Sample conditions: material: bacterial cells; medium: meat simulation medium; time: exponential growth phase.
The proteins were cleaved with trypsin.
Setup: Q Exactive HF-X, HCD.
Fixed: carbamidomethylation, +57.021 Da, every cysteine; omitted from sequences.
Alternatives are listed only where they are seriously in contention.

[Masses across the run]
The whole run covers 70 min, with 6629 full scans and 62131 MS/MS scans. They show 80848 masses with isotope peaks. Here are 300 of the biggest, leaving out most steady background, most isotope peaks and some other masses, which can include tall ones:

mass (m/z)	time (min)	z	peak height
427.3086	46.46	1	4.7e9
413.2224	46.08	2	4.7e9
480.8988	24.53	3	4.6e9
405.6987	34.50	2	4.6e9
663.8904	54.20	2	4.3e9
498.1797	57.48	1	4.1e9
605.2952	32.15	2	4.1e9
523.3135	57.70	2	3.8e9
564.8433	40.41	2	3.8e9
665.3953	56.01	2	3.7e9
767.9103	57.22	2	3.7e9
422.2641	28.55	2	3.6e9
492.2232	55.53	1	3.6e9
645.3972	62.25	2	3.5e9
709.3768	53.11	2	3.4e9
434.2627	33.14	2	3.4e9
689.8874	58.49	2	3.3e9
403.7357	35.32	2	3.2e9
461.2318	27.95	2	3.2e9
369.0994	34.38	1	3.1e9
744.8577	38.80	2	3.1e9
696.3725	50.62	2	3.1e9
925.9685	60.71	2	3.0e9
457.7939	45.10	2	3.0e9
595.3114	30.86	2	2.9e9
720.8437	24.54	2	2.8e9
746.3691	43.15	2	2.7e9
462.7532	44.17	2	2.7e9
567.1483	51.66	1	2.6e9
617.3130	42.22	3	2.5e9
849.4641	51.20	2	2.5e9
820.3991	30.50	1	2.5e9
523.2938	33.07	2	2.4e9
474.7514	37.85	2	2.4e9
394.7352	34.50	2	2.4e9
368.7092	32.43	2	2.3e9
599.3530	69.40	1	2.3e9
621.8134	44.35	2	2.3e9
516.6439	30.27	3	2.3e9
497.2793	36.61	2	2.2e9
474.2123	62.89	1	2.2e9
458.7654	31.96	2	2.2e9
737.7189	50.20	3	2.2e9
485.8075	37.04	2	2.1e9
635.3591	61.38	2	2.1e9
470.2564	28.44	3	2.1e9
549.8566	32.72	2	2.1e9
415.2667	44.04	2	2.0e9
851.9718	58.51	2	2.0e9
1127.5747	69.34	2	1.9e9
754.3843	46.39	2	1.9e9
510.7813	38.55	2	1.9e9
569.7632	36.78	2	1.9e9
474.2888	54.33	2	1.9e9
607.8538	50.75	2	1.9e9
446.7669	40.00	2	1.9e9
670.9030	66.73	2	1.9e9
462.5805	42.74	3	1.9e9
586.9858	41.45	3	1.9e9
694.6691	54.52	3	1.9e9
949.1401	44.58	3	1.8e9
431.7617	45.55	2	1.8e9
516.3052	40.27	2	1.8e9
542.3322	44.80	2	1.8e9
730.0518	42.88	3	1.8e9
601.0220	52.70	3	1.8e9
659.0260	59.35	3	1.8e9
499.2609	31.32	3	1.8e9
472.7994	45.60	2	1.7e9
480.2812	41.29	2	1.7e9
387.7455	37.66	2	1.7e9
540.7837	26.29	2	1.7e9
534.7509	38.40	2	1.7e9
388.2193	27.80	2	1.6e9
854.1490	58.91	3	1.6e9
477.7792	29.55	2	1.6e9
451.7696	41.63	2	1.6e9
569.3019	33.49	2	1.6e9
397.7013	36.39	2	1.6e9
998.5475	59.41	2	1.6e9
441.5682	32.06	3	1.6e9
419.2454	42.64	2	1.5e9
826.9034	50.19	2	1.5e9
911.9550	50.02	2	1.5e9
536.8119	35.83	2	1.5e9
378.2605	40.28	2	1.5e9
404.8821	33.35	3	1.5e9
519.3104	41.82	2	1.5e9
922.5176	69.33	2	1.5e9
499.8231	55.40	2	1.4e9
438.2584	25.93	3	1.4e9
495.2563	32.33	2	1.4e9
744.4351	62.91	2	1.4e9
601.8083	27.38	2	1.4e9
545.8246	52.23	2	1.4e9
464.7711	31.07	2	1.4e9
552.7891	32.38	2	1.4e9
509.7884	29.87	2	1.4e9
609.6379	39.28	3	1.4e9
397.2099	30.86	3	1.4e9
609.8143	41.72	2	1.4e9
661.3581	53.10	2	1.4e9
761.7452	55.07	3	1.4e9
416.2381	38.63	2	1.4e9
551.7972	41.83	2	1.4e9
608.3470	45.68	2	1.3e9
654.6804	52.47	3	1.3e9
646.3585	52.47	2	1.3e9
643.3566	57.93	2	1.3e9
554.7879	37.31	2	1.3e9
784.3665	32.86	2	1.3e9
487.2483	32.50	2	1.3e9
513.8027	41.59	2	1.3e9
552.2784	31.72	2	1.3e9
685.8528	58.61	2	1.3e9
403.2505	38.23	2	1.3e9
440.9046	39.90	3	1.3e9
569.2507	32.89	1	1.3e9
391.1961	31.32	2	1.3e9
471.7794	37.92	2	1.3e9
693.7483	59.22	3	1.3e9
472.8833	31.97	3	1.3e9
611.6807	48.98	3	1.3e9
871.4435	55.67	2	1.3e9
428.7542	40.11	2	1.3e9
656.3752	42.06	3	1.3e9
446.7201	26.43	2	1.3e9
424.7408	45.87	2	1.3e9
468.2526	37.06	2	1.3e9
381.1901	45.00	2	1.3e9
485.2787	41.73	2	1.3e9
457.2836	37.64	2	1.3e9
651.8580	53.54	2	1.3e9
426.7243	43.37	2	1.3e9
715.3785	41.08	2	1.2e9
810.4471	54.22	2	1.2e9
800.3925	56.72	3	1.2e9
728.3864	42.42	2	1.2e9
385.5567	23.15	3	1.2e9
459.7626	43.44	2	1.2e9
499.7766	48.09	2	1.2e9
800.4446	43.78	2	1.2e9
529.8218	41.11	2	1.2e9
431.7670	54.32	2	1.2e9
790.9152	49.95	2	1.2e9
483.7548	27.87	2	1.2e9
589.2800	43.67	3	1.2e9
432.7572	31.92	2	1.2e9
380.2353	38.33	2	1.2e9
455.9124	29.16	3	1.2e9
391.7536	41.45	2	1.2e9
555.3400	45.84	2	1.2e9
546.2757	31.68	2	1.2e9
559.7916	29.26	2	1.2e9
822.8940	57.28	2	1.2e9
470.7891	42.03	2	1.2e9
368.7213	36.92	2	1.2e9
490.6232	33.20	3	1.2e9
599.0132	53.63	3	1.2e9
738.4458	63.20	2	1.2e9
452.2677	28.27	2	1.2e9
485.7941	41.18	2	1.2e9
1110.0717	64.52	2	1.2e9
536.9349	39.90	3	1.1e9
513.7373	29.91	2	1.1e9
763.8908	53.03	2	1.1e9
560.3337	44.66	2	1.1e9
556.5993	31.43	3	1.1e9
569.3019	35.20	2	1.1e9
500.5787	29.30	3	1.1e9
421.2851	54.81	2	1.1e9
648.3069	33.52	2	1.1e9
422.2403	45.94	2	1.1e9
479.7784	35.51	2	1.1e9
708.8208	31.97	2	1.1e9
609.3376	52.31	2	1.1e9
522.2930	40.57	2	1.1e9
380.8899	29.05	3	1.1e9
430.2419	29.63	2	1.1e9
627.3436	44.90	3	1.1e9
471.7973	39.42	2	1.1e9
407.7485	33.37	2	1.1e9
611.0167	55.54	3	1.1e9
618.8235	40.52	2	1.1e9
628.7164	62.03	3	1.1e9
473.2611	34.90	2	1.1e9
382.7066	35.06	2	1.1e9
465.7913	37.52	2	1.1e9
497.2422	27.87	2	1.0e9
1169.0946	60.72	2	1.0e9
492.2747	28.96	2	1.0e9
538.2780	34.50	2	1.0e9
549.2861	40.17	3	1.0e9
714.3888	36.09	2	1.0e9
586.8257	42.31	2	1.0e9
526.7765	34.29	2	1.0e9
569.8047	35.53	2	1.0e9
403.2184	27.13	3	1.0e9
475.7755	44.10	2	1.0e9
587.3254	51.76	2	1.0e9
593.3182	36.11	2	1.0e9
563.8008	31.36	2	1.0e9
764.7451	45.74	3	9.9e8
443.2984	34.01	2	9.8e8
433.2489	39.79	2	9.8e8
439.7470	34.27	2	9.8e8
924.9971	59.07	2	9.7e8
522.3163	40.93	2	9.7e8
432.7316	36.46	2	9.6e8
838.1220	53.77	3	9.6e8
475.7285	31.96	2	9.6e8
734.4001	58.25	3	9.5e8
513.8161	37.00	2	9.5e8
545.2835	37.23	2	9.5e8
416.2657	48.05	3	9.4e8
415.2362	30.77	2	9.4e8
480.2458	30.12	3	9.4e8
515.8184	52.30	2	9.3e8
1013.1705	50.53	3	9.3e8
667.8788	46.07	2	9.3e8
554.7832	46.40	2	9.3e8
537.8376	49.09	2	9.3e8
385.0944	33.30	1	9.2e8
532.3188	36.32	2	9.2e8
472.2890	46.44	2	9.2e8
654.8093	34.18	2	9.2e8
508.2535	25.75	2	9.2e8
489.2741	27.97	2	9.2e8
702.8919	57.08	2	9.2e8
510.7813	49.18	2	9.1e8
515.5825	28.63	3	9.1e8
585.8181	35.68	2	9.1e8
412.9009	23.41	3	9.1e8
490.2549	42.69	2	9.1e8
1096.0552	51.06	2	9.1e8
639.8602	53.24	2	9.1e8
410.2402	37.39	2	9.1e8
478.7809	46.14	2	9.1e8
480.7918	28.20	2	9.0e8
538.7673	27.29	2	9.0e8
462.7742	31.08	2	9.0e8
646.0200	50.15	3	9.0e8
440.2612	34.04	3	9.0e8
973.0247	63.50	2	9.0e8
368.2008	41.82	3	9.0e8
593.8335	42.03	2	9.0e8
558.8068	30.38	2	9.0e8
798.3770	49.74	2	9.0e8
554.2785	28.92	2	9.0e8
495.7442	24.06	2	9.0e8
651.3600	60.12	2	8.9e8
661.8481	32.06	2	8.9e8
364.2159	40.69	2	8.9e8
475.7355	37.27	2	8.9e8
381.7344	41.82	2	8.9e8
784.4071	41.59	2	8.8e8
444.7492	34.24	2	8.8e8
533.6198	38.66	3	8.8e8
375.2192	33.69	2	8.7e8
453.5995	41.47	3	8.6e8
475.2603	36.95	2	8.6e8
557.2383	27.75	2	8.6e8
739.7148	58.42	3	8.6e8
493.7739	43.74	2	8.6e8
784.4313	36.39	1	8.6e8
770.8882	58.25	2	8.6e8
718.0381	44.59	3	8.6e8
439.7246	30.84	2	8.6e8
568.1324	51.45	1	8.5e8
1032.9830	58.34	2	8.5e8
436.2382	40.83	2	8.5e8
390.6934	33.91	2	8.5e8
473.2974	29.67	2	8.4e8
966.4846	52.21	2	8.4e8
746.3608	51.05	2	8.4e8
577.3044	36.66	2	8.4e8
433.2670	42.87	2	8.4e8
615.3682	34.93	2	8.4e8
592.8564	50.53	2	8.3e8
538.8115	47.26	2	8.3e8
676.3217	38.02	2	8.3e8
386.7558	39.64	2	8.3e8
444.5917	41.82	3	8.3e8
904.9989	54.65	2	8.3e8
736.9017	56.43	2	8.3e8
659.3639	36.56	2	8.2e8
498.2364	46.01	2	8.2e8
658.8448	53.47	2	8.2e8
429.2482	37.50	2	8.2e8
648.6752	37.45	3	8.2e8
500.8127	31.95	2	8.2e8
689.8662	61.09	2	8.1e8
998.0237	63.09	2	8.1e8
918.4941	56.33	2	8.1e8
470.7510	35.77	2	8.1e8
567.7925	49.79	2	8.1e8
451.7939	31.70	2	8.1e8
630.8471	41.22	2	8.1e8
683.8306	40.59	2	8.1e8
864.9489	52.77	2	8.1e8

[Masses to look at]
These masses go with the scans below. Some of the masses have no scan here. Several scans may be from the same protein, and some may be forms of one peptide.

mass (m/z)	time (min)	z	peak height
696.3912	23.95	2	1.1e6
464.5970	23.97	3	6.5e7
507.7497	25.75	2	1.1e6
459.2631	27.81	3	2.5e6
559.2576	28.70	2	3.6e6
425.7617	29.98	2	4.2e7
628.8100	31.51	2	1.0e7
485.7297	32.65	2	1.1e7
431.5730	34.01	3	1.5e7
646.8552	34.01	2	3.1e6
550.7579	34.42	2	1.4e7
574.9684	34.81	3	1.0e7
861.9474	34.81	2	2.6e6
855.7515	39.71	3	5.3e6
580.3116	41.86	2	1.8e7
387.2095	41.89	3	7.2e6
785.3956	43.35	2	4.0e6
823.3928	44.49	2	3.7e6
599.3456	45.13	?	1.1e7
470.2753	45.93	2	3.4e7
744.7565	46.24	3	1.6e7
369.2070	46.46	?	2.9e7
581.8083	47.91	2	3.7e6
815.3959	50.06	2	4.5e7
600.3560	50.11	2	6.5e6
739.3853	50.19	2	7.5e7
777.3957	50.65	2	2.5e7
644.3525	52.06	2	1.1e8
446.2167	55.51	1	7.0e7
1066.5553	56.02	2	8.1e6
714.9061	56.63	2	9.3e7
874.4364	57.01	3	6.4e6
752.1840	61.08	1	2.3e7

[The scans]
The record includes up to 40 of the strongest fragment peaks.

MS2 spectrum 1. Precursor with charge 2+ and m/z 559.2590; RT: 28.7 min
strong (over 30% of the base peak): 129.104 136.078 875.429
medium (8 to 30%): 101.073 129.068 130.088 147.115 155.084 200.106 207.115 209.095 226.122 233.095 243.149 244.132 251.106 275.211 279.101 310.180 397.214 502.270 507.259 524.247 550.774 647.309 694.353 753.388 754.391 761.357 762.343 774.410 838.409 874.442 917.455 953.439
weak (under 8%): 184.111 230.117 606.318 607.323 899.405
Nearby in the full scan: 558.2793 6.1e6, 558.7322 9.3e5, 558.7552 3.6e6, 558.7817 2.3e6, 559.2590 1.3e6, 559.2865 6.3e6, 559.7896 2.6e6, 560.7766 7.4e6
Interpreted peaks: 147.115: y1 +K | 524.247: y4 +TM(+15.99)E | 694.353: y6 +GI | 838.409: y8 +GS | 953.439: y9 +D | 279.101: b2 +YD | 129.104: y1-H2O | 130.088: y1-NH3 | 774.410: y8-CH4SO | 251.106: a2 | 136.078: imm(Y)
Sequence: YDGSGITM(+15.99)EK as its M+1 isotope - secure, 99%

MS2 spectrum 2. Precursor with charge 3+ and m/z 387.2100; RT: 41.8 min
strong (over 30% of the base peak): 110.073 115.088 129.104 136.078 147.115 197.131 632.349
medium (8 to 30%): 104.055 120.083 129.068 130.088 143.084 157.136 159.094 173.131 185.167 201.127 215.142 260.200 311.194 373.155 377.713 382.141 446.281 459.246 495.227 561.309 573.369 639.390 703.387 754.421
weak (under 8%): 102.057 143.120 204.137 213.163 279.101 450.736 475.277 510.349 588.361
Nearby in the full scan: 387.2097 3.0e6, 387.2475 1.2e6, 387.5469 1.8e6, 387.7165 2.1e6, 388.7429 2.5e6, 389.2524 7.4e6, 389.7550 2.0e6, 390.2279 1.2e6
Interpreted peaks: 147.115: y1 +K | 260.200: y2 +L | 510.349: y4 +HL | 639.390: y5 +E | 754.421: y6 +D | 377.713: y6^2+ | 459.246: y7^2+ +Y | 129.104: y1-H2O | 130.088: y1-NH3 | 311.194: y5-H2O^2+ | 450.736: y7-NH3^2+ | 102.057: a1 | 215.142: a2 | 279.101: internal-YD | 382.141: internal-DEH | 495.227: internal-DEHL | 110.073: imm(H) | 136.078: imm(Y)
Sequence: ELYDEHLLK - secure, 99%
Further peaks fit a co-eluting peptide: AAADWLK/2 at m/z 387.72, with 143.084: b2 | 446.281: y3 | 561.309: y4 | 632.349: y5 | 703.387: y6

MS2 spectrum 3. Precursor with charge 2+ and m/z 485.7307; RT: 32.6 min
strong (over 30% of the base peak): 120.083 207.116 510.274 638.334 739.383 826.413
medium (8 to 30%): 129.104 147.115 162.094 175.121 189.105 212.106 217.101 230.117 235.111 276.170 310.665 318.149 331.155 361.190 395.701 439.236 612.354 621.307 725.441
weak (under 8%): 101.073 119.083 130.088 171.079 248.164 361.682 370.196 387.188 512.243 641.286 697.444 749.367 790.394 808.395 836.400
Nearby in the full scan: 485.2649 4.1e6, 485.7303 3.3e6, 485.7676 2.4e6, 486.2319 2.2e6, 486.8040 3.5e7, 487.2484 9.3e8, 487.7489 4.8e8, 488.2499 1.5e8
Interpreted peaks: 147.115: y1 +K | 512.243: y4 +DYS | 641.286: y5 +E | 130.088: y1-NH3
Sequence: ESLEDYSK - probable, 90%

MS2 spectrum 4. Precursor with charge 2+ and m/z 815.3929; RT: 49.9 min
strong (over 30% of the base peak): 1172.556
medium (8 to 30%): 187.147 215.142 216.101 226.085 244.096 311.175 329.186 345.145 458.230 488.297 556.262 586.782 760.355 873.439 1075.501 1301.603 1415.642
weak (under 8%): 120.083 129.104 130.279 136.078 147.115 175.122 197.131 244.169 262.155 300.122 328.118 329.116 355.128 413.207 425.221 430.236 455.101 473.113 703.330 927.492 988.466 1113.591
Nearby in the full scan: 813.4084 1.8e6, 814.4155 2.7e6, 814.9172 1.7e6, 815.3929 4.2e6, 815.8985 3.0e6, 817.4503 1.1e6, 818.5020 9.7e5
Interpreted peaks: 175.122: y1 +R | 262.155: y2 +S | 425.221: y3 +Y | 556.262: y4 +M | 703.330: y5 +F | 760.355: y6 +G | 873.439: y7 +L | 988.466: y8 +D | 1075.501: y9 +S | 1172.556: y10 +P | 586.782: y10^2+ | 1301.603: y11 +E | 1415.642: y12 +N | 215.142: b2 +IT | 329.186: b3 +N | 458.230: b4 +E | 197.131: b2-H2O | 311.175: b3-H2O | 187.147: a2 | 430.236: a4 | 216.101: internal-TN | 226.085: internal-NE-H2O | 244.096: internal-NE | 300.122: internal-PSD | 345.145: internal-TNE | 413.207: internal-PSDL | 120.083: imm(F) | 136.078: imm(Y)
Sequence: ITNEPSDLGFMYSR - secure, 99%

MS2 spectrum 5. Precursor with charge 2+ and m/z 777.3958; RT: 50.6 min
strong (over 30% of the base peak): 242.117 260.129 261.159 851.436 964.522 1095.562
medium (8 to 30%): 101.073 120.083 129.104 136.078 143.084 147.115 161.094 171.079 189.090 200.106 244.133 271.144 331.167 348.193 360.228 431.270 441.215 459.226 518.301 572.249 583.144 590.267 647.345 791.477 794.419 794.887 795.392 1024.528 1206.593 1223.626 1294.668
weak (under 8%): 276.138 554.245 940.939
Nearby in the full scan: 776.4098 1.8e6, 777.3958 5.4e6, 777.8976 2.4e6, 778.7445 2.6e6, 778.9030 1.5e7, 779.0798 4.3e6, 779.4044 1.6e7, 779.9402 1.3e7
Interpreted peaks: 147.115: y1 +K | 261.159: y2 +N | 360.228: y3 +V | 431.270: y4 +A | 518.301: y5 +S | 647.345: y6 +E | 794.419: y7 +F | 851.436: y8 +G | 964.522: y9 +L | 1095.562: y10 +M | 1223.626: y11 +Q | 1294.668: y12 +A | 189.090: b2 +ST | 260.129: b3 +A | 331.167: b4 +A | 459.226: b5 +Q | 590.267: b6 +M | 129.104: y1-H2O | 244.133: y2-NH3 | 1206.593: y11-NH3 | 171.079: b2-H2O | 242.117: b3-H2O | 441.215: b5-H2O | 161.094: a2 | 143.084: internal-AA | 200.106: internal-AQ | 271.144: internal-AAQ | 101.073: imm(Q) | 120.083: imm(F)
Sequence: STAAQMLGFESAVNK - secure, 99%

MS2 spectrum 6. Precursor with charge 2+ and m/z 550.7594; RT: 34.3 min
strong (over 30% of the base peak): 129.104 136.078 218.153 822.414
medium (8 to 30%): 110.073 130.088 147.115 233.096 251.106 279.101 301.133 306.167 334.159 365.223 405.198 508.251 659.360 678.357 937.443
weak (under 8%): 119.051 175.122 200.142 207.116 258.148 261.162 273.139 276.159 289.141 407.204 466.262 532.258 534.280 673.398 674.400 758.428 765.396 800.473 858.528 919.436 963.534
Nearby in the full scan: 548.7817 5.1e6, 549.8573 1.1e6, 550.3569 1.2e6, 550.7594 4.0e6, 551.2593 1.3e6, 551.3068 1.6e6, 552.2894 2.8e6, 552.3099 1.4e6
Interpreted peaks: 147.115: y1 +K | 276.159: y2 +E | 407.204: y3 +M | 508.251: y4 +T | 678.357: y6 +GI | 765.396: y7 +S | 822.414: y8 +G | 937.443: y9 +D | 279.101: b2 +YD | 129.104: y1-H2O | 130.088: y1-NH3 | 258.148: y2-H2O | 919.436: y9-H2O | 251.106: a2 | 136.078: imm(Y)
Sequence: YDGSGITMEK - secure, 99%

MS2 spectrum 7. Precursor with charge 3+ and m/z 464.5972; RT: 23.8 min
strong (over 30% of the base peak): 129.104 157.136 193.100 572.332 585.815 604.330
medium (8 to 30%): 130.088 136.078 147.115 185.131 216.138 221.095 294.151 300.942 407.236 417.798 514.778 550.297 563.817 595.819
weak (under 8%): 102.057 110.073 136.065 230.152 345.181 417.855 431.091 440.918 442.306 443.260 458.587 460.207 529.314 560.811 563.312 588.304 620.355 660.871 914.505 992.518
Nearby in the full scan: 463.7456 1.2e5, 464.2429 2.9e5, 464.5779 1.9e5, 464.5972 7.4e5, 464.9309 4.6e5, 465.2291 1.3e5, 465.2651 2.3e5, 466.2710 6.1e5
Interpreted peaks: 147.115: y1 +K | 294.151: y2 +M(+15.99) | 407.236: y3 +I | 620.355: y5 +NV | 992.518: y8 +EDK | 560.811: y9^2+ +K | 604.330: y10^2+ +S | 660.871: y11^2+ +I | 440.918: y11^3+ | 185.131: b2 +AI | 129.104: y1-H2O | 130.088: y1-NH3 | 230.152: y2-CH4SO | 442.306: y4-CH4SO | 572.332: y10-CH4SO^2+ | 595.819: y10-NH3^2+ | 157.136: a2 | 443.260: parent-CH4SO^3+ | 458.587: parent-H2O^3+ | 216.138: internal-SK | 345.181: internal-SKE | 460.207: internal-SKED | 102.057: imm(E)
Sequence: AISKEDKNVIM(+15.99)K - secure, 99%

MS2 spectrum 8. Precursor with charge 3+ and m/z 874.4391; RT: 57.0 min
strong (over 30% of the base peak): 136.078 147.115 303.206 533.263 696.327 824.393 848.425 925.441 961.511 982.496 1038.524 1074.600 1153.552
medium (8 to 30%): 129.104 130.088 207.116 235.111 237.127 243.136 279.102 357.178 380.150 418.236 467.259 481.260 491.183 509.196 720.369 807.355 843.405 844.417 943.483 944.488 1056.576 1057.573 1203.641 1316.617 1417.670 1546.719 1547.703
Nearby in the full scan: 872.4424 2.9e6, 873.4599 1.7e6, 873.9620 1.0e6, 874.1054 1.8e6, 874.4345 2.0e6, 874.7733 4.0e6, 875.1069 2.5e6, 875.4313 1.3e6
Interpreted peaks: 147.115: y1 +K | 303.206: y3 +GV | 418.236: y4 +D | 533.263: y5 +D | 696.327: y6 +Y | 824.393: y7 +Q | 925.441: y8 +T | 1038.524: y9 +L | 1153.552: y10 +D | 1316.617: y11 +Y | 1417.670: y12 +T | 1546.719: y13 +E | 235.111: b2 +YA | 720.369: b6 | 848.425: b7 +Q | 961.511: b8 +L | 481.260: b8^2+ | 1074.600: b9 +I | 1203.641: b10 +E | 129.104: y1-H2O | 130.088: y1-NH3 | 807.355: y7-NH3 | 944.488: b8-NH3 | 1057.573: b9-NH3 | 207.116: a2 | 243.136: internal-IE | 279.102: internal-YD | 380.150: internal-TYD | 509.196: internal-ETYD | 136.078: imm(Y)
Sequence: YAEKLDQLIETYDLTQYDDGVK as its M+1 isotope - secure, 99%

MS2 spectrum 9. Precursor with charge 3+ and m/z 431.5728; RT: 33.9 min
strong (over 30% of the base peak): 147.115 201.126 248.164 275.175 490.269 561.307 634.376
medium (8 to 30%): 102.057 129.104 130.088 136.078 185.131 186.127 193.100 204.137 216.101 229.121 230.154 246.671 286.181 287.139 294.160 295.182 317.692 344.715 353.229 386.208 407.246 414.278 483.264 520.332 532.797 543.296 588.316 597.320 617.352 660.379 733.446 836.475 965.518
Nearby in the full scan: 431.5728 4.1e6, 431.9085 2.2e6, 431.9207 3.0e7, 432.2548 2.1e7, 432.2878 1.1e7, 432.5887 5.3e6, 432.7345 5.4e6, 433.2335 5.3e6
Interpreted peaks: 147.115: y1 +K | 634.376: y5 | 317.692: y5^2+ | 836.475: y7 +TT | 965.518: y8 +E | 483.264: y8^2+ | 532.797: y9^2+ +V | 597.320: y10^2+ +E | 229.121: b2 +VE | 129.104: y1-H2O | 130.088: y1-NH3 | 617.352: y5-NH3 | 588.316: y10-H2O^2+ | 201.126: a2 | 102.057: imm(E)
Sequence: VEVETTRPFSK - probable, 95%

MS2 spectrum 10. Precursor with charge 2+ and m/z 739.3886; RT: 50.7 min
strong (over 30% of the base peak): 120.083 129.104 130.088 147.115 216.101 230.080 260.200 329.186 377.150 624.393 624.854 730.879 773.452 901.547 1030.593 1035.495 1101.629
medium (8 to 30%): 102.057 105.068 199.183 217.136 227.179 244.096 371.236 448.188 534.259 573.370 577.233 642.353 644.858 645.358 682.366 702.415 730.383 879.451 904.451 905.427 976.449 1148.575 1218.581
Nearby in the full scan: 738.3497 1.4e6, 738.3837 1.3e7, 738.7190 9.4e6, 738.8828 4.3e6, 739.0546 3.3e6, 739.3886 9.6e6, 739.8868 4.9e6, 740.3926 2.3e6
Interpreted peaks: no assignments
Sequence: no reliable match

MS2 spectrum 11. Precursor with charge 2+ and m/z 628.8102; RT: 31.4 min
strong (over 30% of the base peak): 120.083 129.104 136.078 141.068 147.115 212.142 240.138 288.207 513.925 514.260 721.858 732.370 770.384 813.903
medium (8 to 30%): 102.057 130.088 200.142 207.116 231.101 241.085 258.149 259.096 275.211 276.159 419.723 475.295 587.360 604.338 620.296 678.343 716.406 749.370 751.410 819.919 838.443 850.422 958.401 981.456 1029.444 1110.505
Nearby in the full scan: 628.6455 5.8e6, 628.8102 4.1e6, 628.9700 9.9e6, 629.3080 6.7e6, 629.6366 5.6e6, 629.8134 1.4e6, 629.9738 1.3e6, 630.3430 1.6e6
Interpreted peaks: 147.115: y1 +K | 276.159: y2 +E | 749.370: b7 | 850.422: b8 +T | 981.456: b9 +M | 1110.505: b10 +E | 129.104: y1-H2O | 130.088: y1-NH3 | 258.149: y2-H2O | 620.296: parent-NH3^2+ | 102.057: imm(E) | 136.078: imm(Y)
Sequence: RYDGSGITMEK - secure, 99%
Further peaks fit a co-eluting peptide: EEYPREDGASFEEAKK/3 at m/z 628.97, with 259.096: b2 | 275.211: y2 | 475.295: y4 | 604.338: y5 | 751.410: y6 | 838.443: y7

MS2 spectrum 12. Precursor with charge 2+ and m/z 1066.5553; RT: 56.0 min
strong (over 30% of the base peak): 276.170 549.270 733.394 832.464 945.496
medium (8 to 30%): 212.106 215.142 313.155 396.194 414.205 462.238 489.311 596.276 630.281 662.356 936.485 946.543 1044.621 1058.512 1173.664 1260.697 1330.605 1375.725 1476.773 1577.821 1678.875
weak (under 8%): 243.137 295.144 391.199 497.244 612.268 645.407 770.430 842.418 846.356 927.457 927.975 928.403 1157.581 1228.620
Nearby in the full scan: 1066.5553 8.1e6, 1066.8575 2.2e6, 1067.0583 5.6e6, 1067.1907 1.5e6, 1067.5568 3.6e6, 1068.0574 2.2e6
Interpreted peaks: 276.170: y2 +TR | 391.199: y3 +D | 462.238: y4 +A | 549.270: y5 +S | 662.356: y6 +L | 733.394: y7 +A | 832.464: y8 +V | 1044.621: y10 +VI | 1173.664: y11 +E | 1260.697: y12 +S | 1375.725: y13 +D | 1476.773: y14 +T | 1577.821: y15 +T | 1678.875: y16 +T | 945.496: y18^2+ +PN | 243.137: b2 +EI | 936.485: y18-H2O^2+ | 215.142: a2 | 212.106: internal-PN | 295.144: internal-PNT-H2O | 313.155: internal-PNT | 414.205: internal-PNTT | 630.281: internal-PNTTTD
Sequence: EIPNTTTDSEVIVALSADTR - secure, 99%

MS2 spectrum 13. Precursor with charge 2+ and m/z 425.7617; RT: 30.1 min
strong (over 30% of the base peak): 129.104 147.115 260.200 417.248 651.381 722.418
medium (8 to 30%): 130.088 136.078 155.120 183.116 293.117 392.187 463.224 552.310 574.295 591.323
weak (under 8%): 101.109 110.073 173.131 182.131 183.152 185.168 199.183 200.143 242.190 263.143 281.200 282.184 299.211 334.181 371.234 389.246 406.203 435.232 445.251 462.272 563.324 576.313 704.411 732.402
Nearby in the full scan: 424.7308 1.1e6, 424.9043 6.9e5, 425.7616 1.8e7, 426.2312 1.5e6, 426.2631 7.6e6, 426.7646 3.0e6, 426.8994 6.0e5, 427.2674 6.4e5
Interpreted peaks: 147.115: y1 +K | 260.200: y2 +I | 389.246: y3 +E | 552.310: y4 +Y | 722.418: y6 +GI | 299.211: b3 +KGI | 462.272: b4 +Y | 591.323: b5 +E | 704.411: b6 +I | 129.104: y1-H2O | 130.088: y1-NH3 | 242.190: y2-H2O | 371.234: y3-H2O | 281.200: b3-H2O | 282.184: b3-NH3 | 445.251: b4-NH3 | 574.295: b5-NH3 | 101.109: a1 | 563.324: a5 | 417.248: parent-NH3^2+ | 293.117: internal-YE | 334.181: internal-GIY | 406.203: internal-IYE | 463.224: internal-GIYE | 136.078: imm(Y)
Sequence: KGIYEIK - secure, 99%

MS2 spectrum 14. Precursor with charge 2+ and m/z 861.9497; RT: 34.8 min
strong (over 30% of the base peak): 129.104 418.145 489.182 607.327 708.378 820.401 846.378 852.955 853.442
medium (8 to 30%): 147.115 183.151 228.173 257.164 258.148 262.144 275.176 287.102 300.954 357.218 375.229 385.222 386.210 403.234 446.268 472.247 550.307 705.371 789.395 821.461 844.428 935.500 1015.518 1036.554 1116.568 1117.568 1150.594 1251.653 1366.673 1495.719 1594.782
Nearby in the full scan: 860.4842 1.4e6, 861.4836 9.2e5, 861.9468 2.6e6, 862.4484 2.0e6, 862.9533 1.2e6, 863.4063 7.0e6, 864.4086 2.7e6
Interpreted peaks: 147.115: y1 +K | 275.176: y2 +Q | 403.234: y3 +Q | 550.307: y4 +F | 607.327: y5 +G | 708.378: y6 +T | 821.461: y7 +L | 935.500: y8 +N | 1036.554: y9 +T | 1150.594: y10 +N | 1251.653: y11 +T | 1366.673: y12 +D | 1495.719: y13 +E | 1594.782: y14 +V | 228.173: b2 +KV | 357.218: b3 +E | 472.247: b4 +D | 1015.518: b9 | 1116.568: b10 +T | 129.104: y1-H2O | 257.164: y2-H2O | 258.148: y2-NH3 | 385.222: y3-H2O | 386.210: y3-NH3 | 789.395: y14-NH3^2+ | 853.442: parent-NH3^2+ | 1117.568: b10 13C
Sequence: KVEDTNTNLTGFQQK - secure, 99%

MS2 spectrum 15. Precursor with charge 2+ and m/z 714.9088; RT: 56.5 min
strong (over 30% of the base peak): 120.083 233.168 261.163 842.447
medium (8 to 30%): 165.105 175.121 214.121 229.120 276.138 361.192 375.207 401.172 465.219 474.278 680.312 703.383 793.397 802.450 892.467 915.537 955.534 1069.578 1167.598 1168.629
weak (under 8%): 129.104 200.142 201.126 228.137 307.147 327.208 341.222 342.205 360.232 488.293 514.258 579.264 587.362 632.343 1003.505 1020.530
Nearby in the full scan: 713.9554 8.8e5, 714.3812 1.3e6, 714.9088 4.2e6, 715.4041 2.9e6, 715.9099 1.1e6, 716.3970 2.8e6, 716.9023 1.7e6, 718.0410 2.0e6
Interpreted peaks: 175.121: y1 +R | 842.447: y7 | 955.534: y8 +L | 1069.578: y9 +N | 261.163: b2 +IF | 360.232: b3 +V | 474.278: b4 +N | 587.362: b5 +L | 233.168: a2 | 200.142: internal-NL-CO | 201.126: internal-VE-CO | 214.121: internal-VN | 228.137: internal-NL | 229.120: internal-VE | 327.208: internal-VNL | 361.192: internal-FVN | 120.083: imm(F)
Sequence: IFVNLPVENLDR - probable, 90%
Further peaks fit a co-eluting peptide: GDLDILVATDVAAR/2 at m/z 714.90, with 401.172: b4 | 514.258: b5 | 632.343: y6 | 703.383: y7 | 802.450: y8 | 915.537: y9

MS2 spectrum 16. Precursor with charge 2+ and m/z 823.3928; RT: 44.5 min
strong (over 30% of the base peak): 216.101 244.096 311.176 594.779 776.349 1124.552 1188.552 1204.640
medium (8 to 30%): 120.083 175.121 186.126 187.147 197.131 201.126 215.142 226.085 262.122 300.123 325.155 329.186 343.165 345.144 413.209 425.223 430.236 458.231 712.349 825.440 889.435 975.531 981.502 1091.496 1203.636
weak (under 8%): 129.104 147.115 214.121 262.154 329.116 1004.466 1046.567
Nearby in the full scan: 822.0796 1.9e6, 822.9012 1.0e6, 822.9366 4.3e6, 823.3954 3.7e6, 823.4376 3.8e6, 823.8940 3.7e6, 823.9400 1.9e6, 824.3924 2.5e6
Against scan 4, this peptide measures about 16.00 Da heavier. Shared peaks include scan 4's b2, b3, b4, y1, y2 and y3. Shifted by that mass: scan 4's y6 to 776.349, y7 to 889.435, y8 to 1004.466, y9 to 1091.496, y10 to 1188.552.
Interpreted peaks: 175.121: y1 +R | 262.154: y2 +S | 425.223: y3 +Y | 776.349: y6 +GFM(+15.99) | 889.435: y7 +L | 1004.466: y8 +D | 1091.496: y9 +S | 1188.552: y10 +P | 594.779: y10^2+ | 215.142: b2 +IT | 329.186: b3 +N | 458.231: b4 +E | 712.349: y6-CH4SO | 825.440: y7-CH4SO | 1124.552: y10-CH4SO | 197.131: b2-H2O | 311.176: b3-H2O | 187.147: a2 | 430.236: a4 | 216.101: internal-TN | 226.085: internal-NE-H2O | 244.096: internal-NE | 300.123: internal-PSD | 345.144: internal-TNE | 413.209: internal-PSDL | 120.083: imm(F)
Sequence: ITNEPSDLGFM(+15.99)YSR - secure, 99%

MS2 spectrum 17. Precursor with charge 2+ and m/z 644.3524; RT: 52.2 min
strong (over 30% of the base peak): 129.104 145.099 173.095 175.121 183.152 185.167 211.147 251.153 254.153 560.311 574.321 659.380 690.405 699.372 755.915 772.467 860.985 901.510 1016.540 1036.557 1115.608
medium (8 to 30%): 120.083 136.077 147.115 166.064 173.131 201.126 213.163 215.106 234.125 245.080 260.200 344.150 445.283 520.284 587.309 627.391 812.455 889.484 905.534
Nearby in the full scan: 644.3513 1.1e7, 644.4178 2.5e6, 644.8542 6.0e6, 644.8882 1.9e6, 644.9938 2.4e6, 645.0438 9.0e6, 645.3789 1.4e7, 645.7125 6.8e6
Interpreted peaks: 147.115: y1 +K | 260.200: y2 +I | 445.283: y4 +NA | 560.311: y5 +D | 659.380: y6 +V | 772.467: y7 +L | 901.510: y8 +E | 1016.540: y9 +D | 1115.608: y10 +V | 173.095: b2 +AT | 129.104: y1-H2O | 254.153: b3-H2O | 145.099: a2 | 344.150: internal-VDE
Sequence: ATVDELVDNAIK - secure, 99%

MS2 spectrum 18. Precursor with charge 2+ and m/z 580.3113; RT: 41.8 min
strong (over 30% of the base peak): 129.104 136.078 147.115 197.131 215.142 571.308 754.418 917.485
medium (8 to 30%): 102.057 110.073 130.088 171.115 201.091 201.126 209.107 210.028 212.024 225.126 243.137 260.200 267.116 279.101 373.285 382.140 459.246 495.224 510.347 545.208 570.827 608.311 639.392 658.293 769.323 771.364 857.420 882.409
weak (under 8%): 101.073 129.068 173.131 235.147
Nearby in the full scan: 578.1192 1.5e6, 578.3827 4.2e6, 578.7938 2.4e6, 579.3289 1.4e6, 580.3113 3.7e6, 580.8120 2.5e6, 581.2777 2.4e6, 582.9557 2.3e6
Same neutral mass as scan 2, at another charge and at about the same time. Recurring here: that scan's y1, y2, y4, y5, y6 and y7^2+.
Interpreted peaks: 147.115: y1 +K | 260.200: y2 +L | 373.285: y3 +L | 510.347: y4 +H | 639.392: y5 +E | 754.418: y6 +D | 917.485: y7 +Y | 459.246: y7^2+ | 243.137: b2 +EL | 129.104: y1-H2O | 130.088: y1-NH3 | 225.126: b2-H2O | 769.323: b6-H2O | 882.409: b7-H2O | 102.057: a1 | 215.142: a2 | 571.308: parent-H2O^2+ | 279.101: internal-YD | 382.140: internal-DEH | 495.224: internal-DEHL | 545.208: internal-YDEH | 110.073: imm(H) | 136.078: imm(Y)
Sequence: ELYDEHLLK - secure, 99%

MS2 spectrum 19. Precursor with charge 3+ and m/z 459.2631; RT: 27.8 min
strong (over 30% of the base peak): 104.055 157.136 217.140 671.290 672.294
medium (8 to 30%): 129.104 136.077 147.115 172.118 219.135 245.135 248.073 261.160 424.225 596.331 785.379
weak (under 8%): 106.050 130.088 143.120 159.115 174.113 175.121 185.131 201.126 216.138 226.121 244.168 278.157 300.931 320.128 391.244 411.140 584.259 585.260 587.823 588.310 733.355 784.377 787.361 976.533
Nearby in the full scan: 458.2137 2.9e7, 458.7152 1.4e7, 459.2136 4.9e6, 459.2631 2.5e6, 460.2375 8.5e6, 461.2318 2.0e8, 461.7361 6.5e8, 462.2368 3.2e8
Against scan 7, the neutral mass is about 16.00 Da lighter. Shared peaks include that scan's b2 and y1. Shifted by that mass, divided by the ion's charge: scan 7's y2 to 278.157, y3 to 391.244, y8 to 976.533, y10^2+ to 596.331.
Interpreted peaks: 147.115: y1 +K | 278.157: y2 +M | 391.244: y3 +I | 976.533: y8 | 596.331: y10^2+ +SK | 185.131: b2 +AI | 129.104: y1-H2O | 130.088: y1-NH3 | 587.823: y10-NH3^2+ | 157.136: a2 | 244.168: a3 | 104.055: imm(M)
Sequence: AISKEDKNVIMK - probable, 90%
Further peaks fit a co-eluting peptide: MISCYNK/2 at m/z 458.21, with 245.135: b2 | 261.160: y2 | 424.225: y3 | 584.259: y4 | 671.290: y5 | 784.377: y6

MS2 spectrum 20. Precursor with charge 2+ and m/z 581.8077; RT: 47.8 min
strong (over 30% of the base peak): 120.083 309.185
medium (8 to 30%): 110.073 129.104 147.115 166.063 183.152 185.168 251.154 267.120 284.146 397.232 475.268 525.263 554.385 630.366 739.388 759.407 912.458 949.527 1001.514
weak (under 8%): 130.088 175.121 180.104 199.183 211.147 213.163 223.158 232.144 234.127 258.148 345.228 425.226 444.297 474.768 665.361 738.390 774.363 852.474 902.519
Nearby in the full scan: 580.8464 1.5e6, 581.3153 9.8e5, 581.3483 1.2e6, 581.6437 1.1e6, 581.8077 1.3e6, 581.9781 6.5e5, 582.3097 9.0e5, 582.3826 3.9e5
Interpreted peaks: 147.115: y1 +K | 912.458: y7 | 525.263: y8^2+ +H | 251.154: b2 +IH | 774.363: b6 | 129.104: y1-H2O | 130.088: y1-NH3 | 258.148: y2-H2O | 223.158: a2 | 110.073: imm(H) | 120.083: imm(F)
Sequence: IHFDNFLEK - secure, 99%

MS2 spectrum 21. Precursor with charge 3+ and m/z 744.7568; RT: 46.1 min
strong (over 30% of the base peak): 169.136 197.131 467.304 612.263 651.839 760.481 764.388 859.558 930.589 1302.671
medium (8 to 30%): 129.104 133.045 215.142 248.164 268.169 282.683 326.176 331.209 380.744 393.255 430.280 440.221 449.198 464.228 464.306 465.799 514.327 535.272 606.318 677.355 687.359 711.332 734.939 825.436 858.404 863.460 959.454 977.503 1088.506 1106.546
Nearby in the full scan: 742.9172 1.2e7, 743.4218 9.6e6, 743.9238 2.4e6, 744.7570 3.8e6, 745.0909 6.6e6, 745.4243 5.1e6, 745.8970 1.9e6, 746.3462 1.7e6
Interpreted peaks: 248.164: y2 +TK | 606.318: y6 | 677.355: y7 +A | 764.388: y8 +S | 863.460: y9 +V | 977.503: y10 +N | 1106.546: y11 +E | 1302.671: y13 +PV | 651.839: y13^2+ | 687.359: y14^2+ +A | 467.304: b5 | 282.683: b6^2+ +P | 331.209: b7^2+ +P | 760.481: b8 +V | 380.744: b8^2+ | 859.558: b9 +V | 430.280: b9^2+ | 930.589: b10 +A | 465.799: b10^2+ | 514.327: b11^2+ +P | 734.939: b15^2+ | 129.104: y1-H2O | 169.136: internal-PV-CO | 197.131: internal-PV | 268.169: internal-APV | 326.176: internal-PVE | 393.255: internal-PPVV | 440.221: internal-PVEN
Sequence: KAPVAPPVVAPVENVSAAATDTK - secure, 99%

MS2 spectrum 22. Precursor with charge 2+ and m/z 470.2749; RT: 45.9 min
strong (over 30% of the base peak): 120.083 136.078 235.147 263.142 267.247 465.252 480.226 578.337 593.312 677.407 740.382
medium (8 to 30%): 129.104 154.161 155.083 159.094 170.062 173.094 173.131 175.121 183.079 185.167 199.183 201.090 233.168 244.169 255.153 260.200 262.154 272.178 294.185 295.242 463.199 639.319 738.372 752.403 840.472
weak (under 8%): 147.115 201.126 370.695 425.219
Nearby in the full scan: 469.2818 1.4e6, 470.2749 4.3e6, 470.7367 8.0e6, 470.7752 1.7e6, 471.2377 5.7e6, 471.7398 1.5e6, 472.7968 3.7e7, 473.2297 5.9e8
Interpreted peaks: 147.115: y1 +K | 294.185: y2 +F | 465.252: y4 +GN | 578.337: y5 +I | 677.407: y6 +V | 840.472: y7 +Y | 263.142: b2 +VY | 129.104: y1-H2O | 235.147: a2 | 120.083: imm(F) | 136.078: imm(Y)
Sequence: VYVIGNFK - secure, 99%

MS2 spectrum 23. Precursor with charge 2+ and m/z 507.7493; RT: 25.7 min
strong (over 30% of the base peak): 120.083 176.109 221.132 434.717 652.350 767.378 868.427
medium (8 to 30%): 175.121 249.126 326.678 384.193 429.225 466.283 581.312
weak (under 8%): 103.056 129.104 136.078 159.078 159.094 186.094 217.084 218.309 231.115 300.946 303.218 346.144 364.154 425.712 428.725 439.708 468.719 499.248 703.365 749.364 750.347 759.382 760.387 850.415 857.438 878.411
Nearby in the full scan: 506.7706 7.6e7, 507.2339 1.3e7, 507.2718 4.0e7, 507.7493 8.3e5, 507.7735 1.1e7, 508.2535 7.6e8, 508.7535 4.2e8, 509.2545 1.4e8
Interpreted peaks: no assignments
Sequence: no reliable match

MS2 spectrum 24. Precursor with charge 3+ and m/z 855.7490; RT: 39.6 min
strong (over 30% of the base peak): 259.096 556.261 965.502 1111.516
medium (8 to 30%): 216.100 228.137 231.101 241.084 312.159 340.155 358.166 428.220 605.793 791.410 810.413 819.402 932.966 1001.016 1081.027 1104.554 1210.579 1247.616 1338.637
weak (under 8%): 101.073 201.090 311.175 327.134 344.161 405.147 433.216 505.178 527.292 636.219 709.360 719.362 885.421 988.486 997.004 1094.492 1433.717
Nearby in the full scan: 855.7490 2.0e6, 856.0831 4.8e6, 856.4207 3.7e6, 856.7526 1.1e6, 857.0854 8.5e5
Interpreted peaks: 885.421: y8 | 1111.516: y10 +PE | 556.261: y10^2+ | 1210.579: y11 +V | 605.793: y11^2+ | 1338.637: y12 +Q | 719.362: y13^2+ +V | 819.402: y15^2+ +AE | 932.966: y17^2+ +NI | 997.004: y18^2+ +Q | 259.096: b2 +EE | 358.166: b3 +V | 1094.492: y10-NH3 | 988.486: y18-NH3^2+ | 241.084: b2-H2O | 340.155: b3-H2O | 231.101: a2 | 201.090: internal-AE | 216.100: internal-SQ | 228.137: internal-NI | 344.161: internal-SQQ | 428.220: internal-NIAE | 101.073: imm(Q)
Sequence: EEVSQQNIAEVQVPEANHSEAEK - probable, 90%
Further peaks fit a co-eluting peptide: MSGECAPNVSVSVSTSHTTISGGGSR/3 at m/z 855.74, with 405.147: b4 | 636.219: b6 | 1247.616: y13 | 1433.717: y15

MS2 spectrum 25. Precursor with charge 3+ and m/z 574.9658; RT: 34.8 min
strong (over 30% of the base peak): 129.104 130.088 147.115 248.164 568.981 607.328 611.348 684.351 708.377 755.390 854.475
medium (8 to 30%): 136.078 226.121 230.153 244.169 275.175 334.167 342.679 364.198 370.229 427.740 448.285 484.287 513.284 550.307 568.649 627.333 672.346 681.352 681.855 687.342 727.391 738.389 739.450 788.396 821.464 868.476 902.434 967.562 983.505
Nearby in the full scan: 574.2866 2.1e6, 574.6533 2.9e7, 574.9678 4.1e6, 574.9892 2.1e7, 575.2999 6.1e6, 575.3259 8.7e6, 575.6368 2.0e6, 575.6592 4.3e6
The same neutral mass as scan 14, in a different charge state and at about the same time. Shared peaks include scan 14's y1, y2, y4, y5, y6 and y7.
Interpreted peaks: 147.115: y1 +K | 275.175: y2 +Q | 550.307: y4 +FQ | 607.328: y5 +G | 708.377: y6 +T | 821.464: y7 +L | 687.342: b6 | 788.396: b7 +T | 902.434: b8 +N | 129.104: y1-H2O | 130.088: y1-NH3
Sequence: KVEDTNTNLTGFQQK - secure, 99%
Further peaks fit a co-eluting peptide: IRQDNGALDKYSITK/3 at m/z 574.65, with 248.164: y2 | 448.285: y4 | 513.284: b4 | 611.348: y5 | 627.333: b5 | 684.351: b6 | 739.450: y6 | 755.390: b7 | 854.475: y7 | 868.476: b8 | 967.562: y8 | 983.505: b9

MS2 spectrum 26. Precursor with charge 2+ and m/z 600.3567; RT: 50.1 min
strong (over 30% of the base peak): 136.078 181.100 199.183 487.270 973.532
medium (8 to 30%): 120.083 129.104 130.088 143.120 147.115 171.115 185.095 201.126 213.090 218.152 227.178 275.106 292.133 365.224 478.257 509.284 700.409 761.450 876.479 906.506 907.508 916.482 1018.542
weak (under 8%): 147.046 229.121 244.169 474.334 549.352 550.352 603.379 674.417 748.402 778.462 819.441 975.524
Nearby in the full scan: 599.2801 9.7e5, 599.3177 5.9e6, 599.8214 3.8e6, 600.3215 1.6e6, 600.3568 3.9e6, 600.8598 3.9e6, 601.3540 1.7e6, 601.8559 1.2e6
Interpreted peaks: 147.115: y1 +K | 474.334: y4 +LTL | 603.379: y5 +E | 674.417: y6 +A | 761.450: y7 +S | 876.479: y8 +D | 973.532: y9 +P | 487.270: y9^2+ | 227.178: b2 +LL | 129.104: y1-H2O | 130.088: y1-NH3 | 199.183: a2 | 185.095: internal-PD-CO | 213.090: internal-PD
Sequence: LLPDSAELTLK - secure, 99%

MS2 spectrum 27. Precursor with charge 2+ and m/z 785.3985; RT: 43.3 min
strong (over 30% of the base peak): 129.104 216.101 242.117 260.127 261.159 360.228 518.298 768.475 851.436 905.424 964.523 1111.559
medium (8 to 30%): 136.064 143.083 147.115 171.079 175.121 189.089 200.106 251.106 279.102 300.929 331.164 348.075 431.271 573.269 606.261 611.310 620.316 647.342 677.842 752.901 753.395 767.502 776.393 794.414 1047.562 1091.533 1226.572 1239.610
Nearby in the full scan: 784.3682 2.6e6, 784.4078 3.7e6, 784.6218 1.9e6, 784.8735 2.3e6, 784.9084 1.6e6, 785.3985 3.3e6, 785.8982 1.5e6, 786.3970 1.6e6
Relative to scan 5, the neutral mass is about 16.01 Da heavier. Recurring here: scan 5's y2, y3, y4, y5, y6, y7, y8 and y9. Moved by the same mass: that scan's b6 to 606.261, y10 to 1111.559, y11 to 1239.610.
Interpreted peaks: 147.115: y1 +K | 261.159: y2 +N | 360.228: y3 +V | 431.271: y4 +A | 518.298: y5 +S | 647.342: y6 +E | 794.414: y7 +F | 851.436: y8 +G | 964.523: y9 +L | 1111.559: y10 +M(+15.99) | 1239.610: y11 +Q | 620.316: y11^2+ | 189.089: b2 +ST | 260.127: b3 +A | 331.164: b4 +A | 606.261: b6 +QM(+15.99) | 129.104: y1-H2O | 1047.562: y10-CH4SO | 611.310: y11-H2O^2+ | 171.079: b2-H2O | 242.117: b3-H2O | 905.424: b9-H2O | 753.395: parent-CH4SO^2+ | 776.393: parent-H2O^2+ | 143.083: internal-AA | 200.106: internal-AQ
Sequence: STAAQM(+15.99)LGFESAVNK - probable, 90%

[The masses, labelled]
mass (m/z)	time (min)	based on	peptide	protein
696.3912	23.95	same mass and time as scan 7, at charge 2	AISKEDKNVIM(+15.99)K	rpsO
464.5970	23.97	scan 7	AISKEDKNVIM(+15.99)K	rpsO
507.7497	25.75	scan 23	unassigned	-
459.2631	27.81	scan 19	AISKEDKNVIMK	rpsO
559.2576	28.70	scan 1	YDGSGITM(+15.99)EK as its M+1 isotope	ParA family protein (A0AAW9K8Z1)
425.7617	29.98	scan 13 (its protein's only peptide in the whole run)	KGIYEIK	plsX (rests on one peptide)
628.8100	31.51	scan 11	RYDGSGITMEK	ParA family protein (A0AAW9K8Z1)
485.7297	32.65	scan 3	ESLEDYSK	Peptidoglycan hydrolase (A0AAW9K3L9)
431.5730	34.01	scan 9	VEVETTRPFSK	Peptidoglycan hydrolase (A0AAW9K3L9)
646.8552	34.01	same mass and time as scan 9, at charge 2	VEVETTRPFSK	Peptidoglycan hydrolase (A0AAW9K3L9)
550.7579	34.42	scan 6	YDGSGITMEK	ParA family protein (A0AAW9K8Z1)
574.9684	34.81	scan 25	KVEDTNTNLTGFQQK	Peptidoglycan hydrolase (A0AAW9K3L9)
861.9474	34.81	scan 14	KVEDTNTNLTGFQQK	Peptidoglycan hydrolase (A0AAW9K3L9)
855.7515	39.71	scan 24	EEVSQQNIAEVQVPEANHSEAEK	Peptidoglycan hydrolase (A0AAW9K3L9)
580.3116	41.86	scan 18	ELYDEHLLK	ParA family protein (A0AAW9K8Z1)
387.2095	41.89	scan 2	ELYDEHLLK	ParA family protein (A0AAW9K8Z1)
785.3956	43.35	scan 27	STAAQM(+15.99)LGFESAVNK	ParA family protein (A0AAW9K8Z1)
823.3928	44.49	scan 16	ITNEPSDLGFM(+15.99)YSR	VOC family protein (A0AAW9JXI1)
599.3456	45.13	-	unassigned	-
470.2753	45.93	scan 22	VYVIGNFK	ParA family protein (A0AAW9K8Z1)
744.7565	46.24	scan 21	KAPVAPPVVAPVENVSAAATDTK	Peptidoglycan hydrolase (A0AAW9K3L9)
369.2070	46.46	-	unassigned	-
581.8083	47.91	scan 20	IHFDNFLEK	CYTH domain-containing protein (A0AAW9K2I7)
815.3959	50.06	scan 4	ITNEPSDLGFMYSR	VOC family protein (A0AAW9JXI1)
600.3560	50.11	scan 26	LLPDSAELTLK	CYTH domain-containing protein (A0AAW9K2I7)
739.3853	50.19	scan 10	unassigned	-
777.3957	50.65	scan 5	STAAQMLGFESAVNK	ParA family protein (A0AAW9K8Z1)
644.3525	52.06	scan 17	ATVDELVDNAIK	VOC family protein (A0AAW9JXI1)
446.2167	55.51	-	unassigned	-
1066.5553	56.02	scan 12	EIPNTTTDSEVIVALSADTR	VOC family protein (A0AAW9JXI1)
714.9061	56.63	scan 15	IFVNLPVENLDR	VOC family protein (A0AAW9JXI1)
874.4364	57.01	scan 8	YAEKLDQLIETYDLTQYDDGVK as its M+1 isotope	Peptidoglycan hydrolase (A0AAW9K3L9)
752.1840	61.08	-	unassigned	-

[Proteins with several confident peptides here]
- Scans 1, 2, 5, 6, 11, 18, 22 and 27: 5 peptides of ParA family protein (RAK27_18570, A0AAW9K8Z1). These scans cover residues 6-13, 19-33, 222-230 and 241-251 of its 285 residues.
- Scans 3, 8, 9, 14, 21, 24 and 25: 6 peptides of Peptidoglycan hydrolase (RAK27_04775, A0AAW9K3L9). These scans cover residues 138-171, 268-275, 316-337 and 393-430 of its 497 residues.
- Scans 4, 12, 15, 16 and 17: 4 peptides of VOC family protein (RAK27_16720, A0AAW9JXI1). These scans cover residues 8-19, 66-97 and 102-115 of its 138 residues.
- Scans 20 and 26: 2 peptides of CYTH domain-containing protein (RAK27_07555, A0AAW9K2I7). These scans cover residues 58-68 and 163-171 of its 193 residues.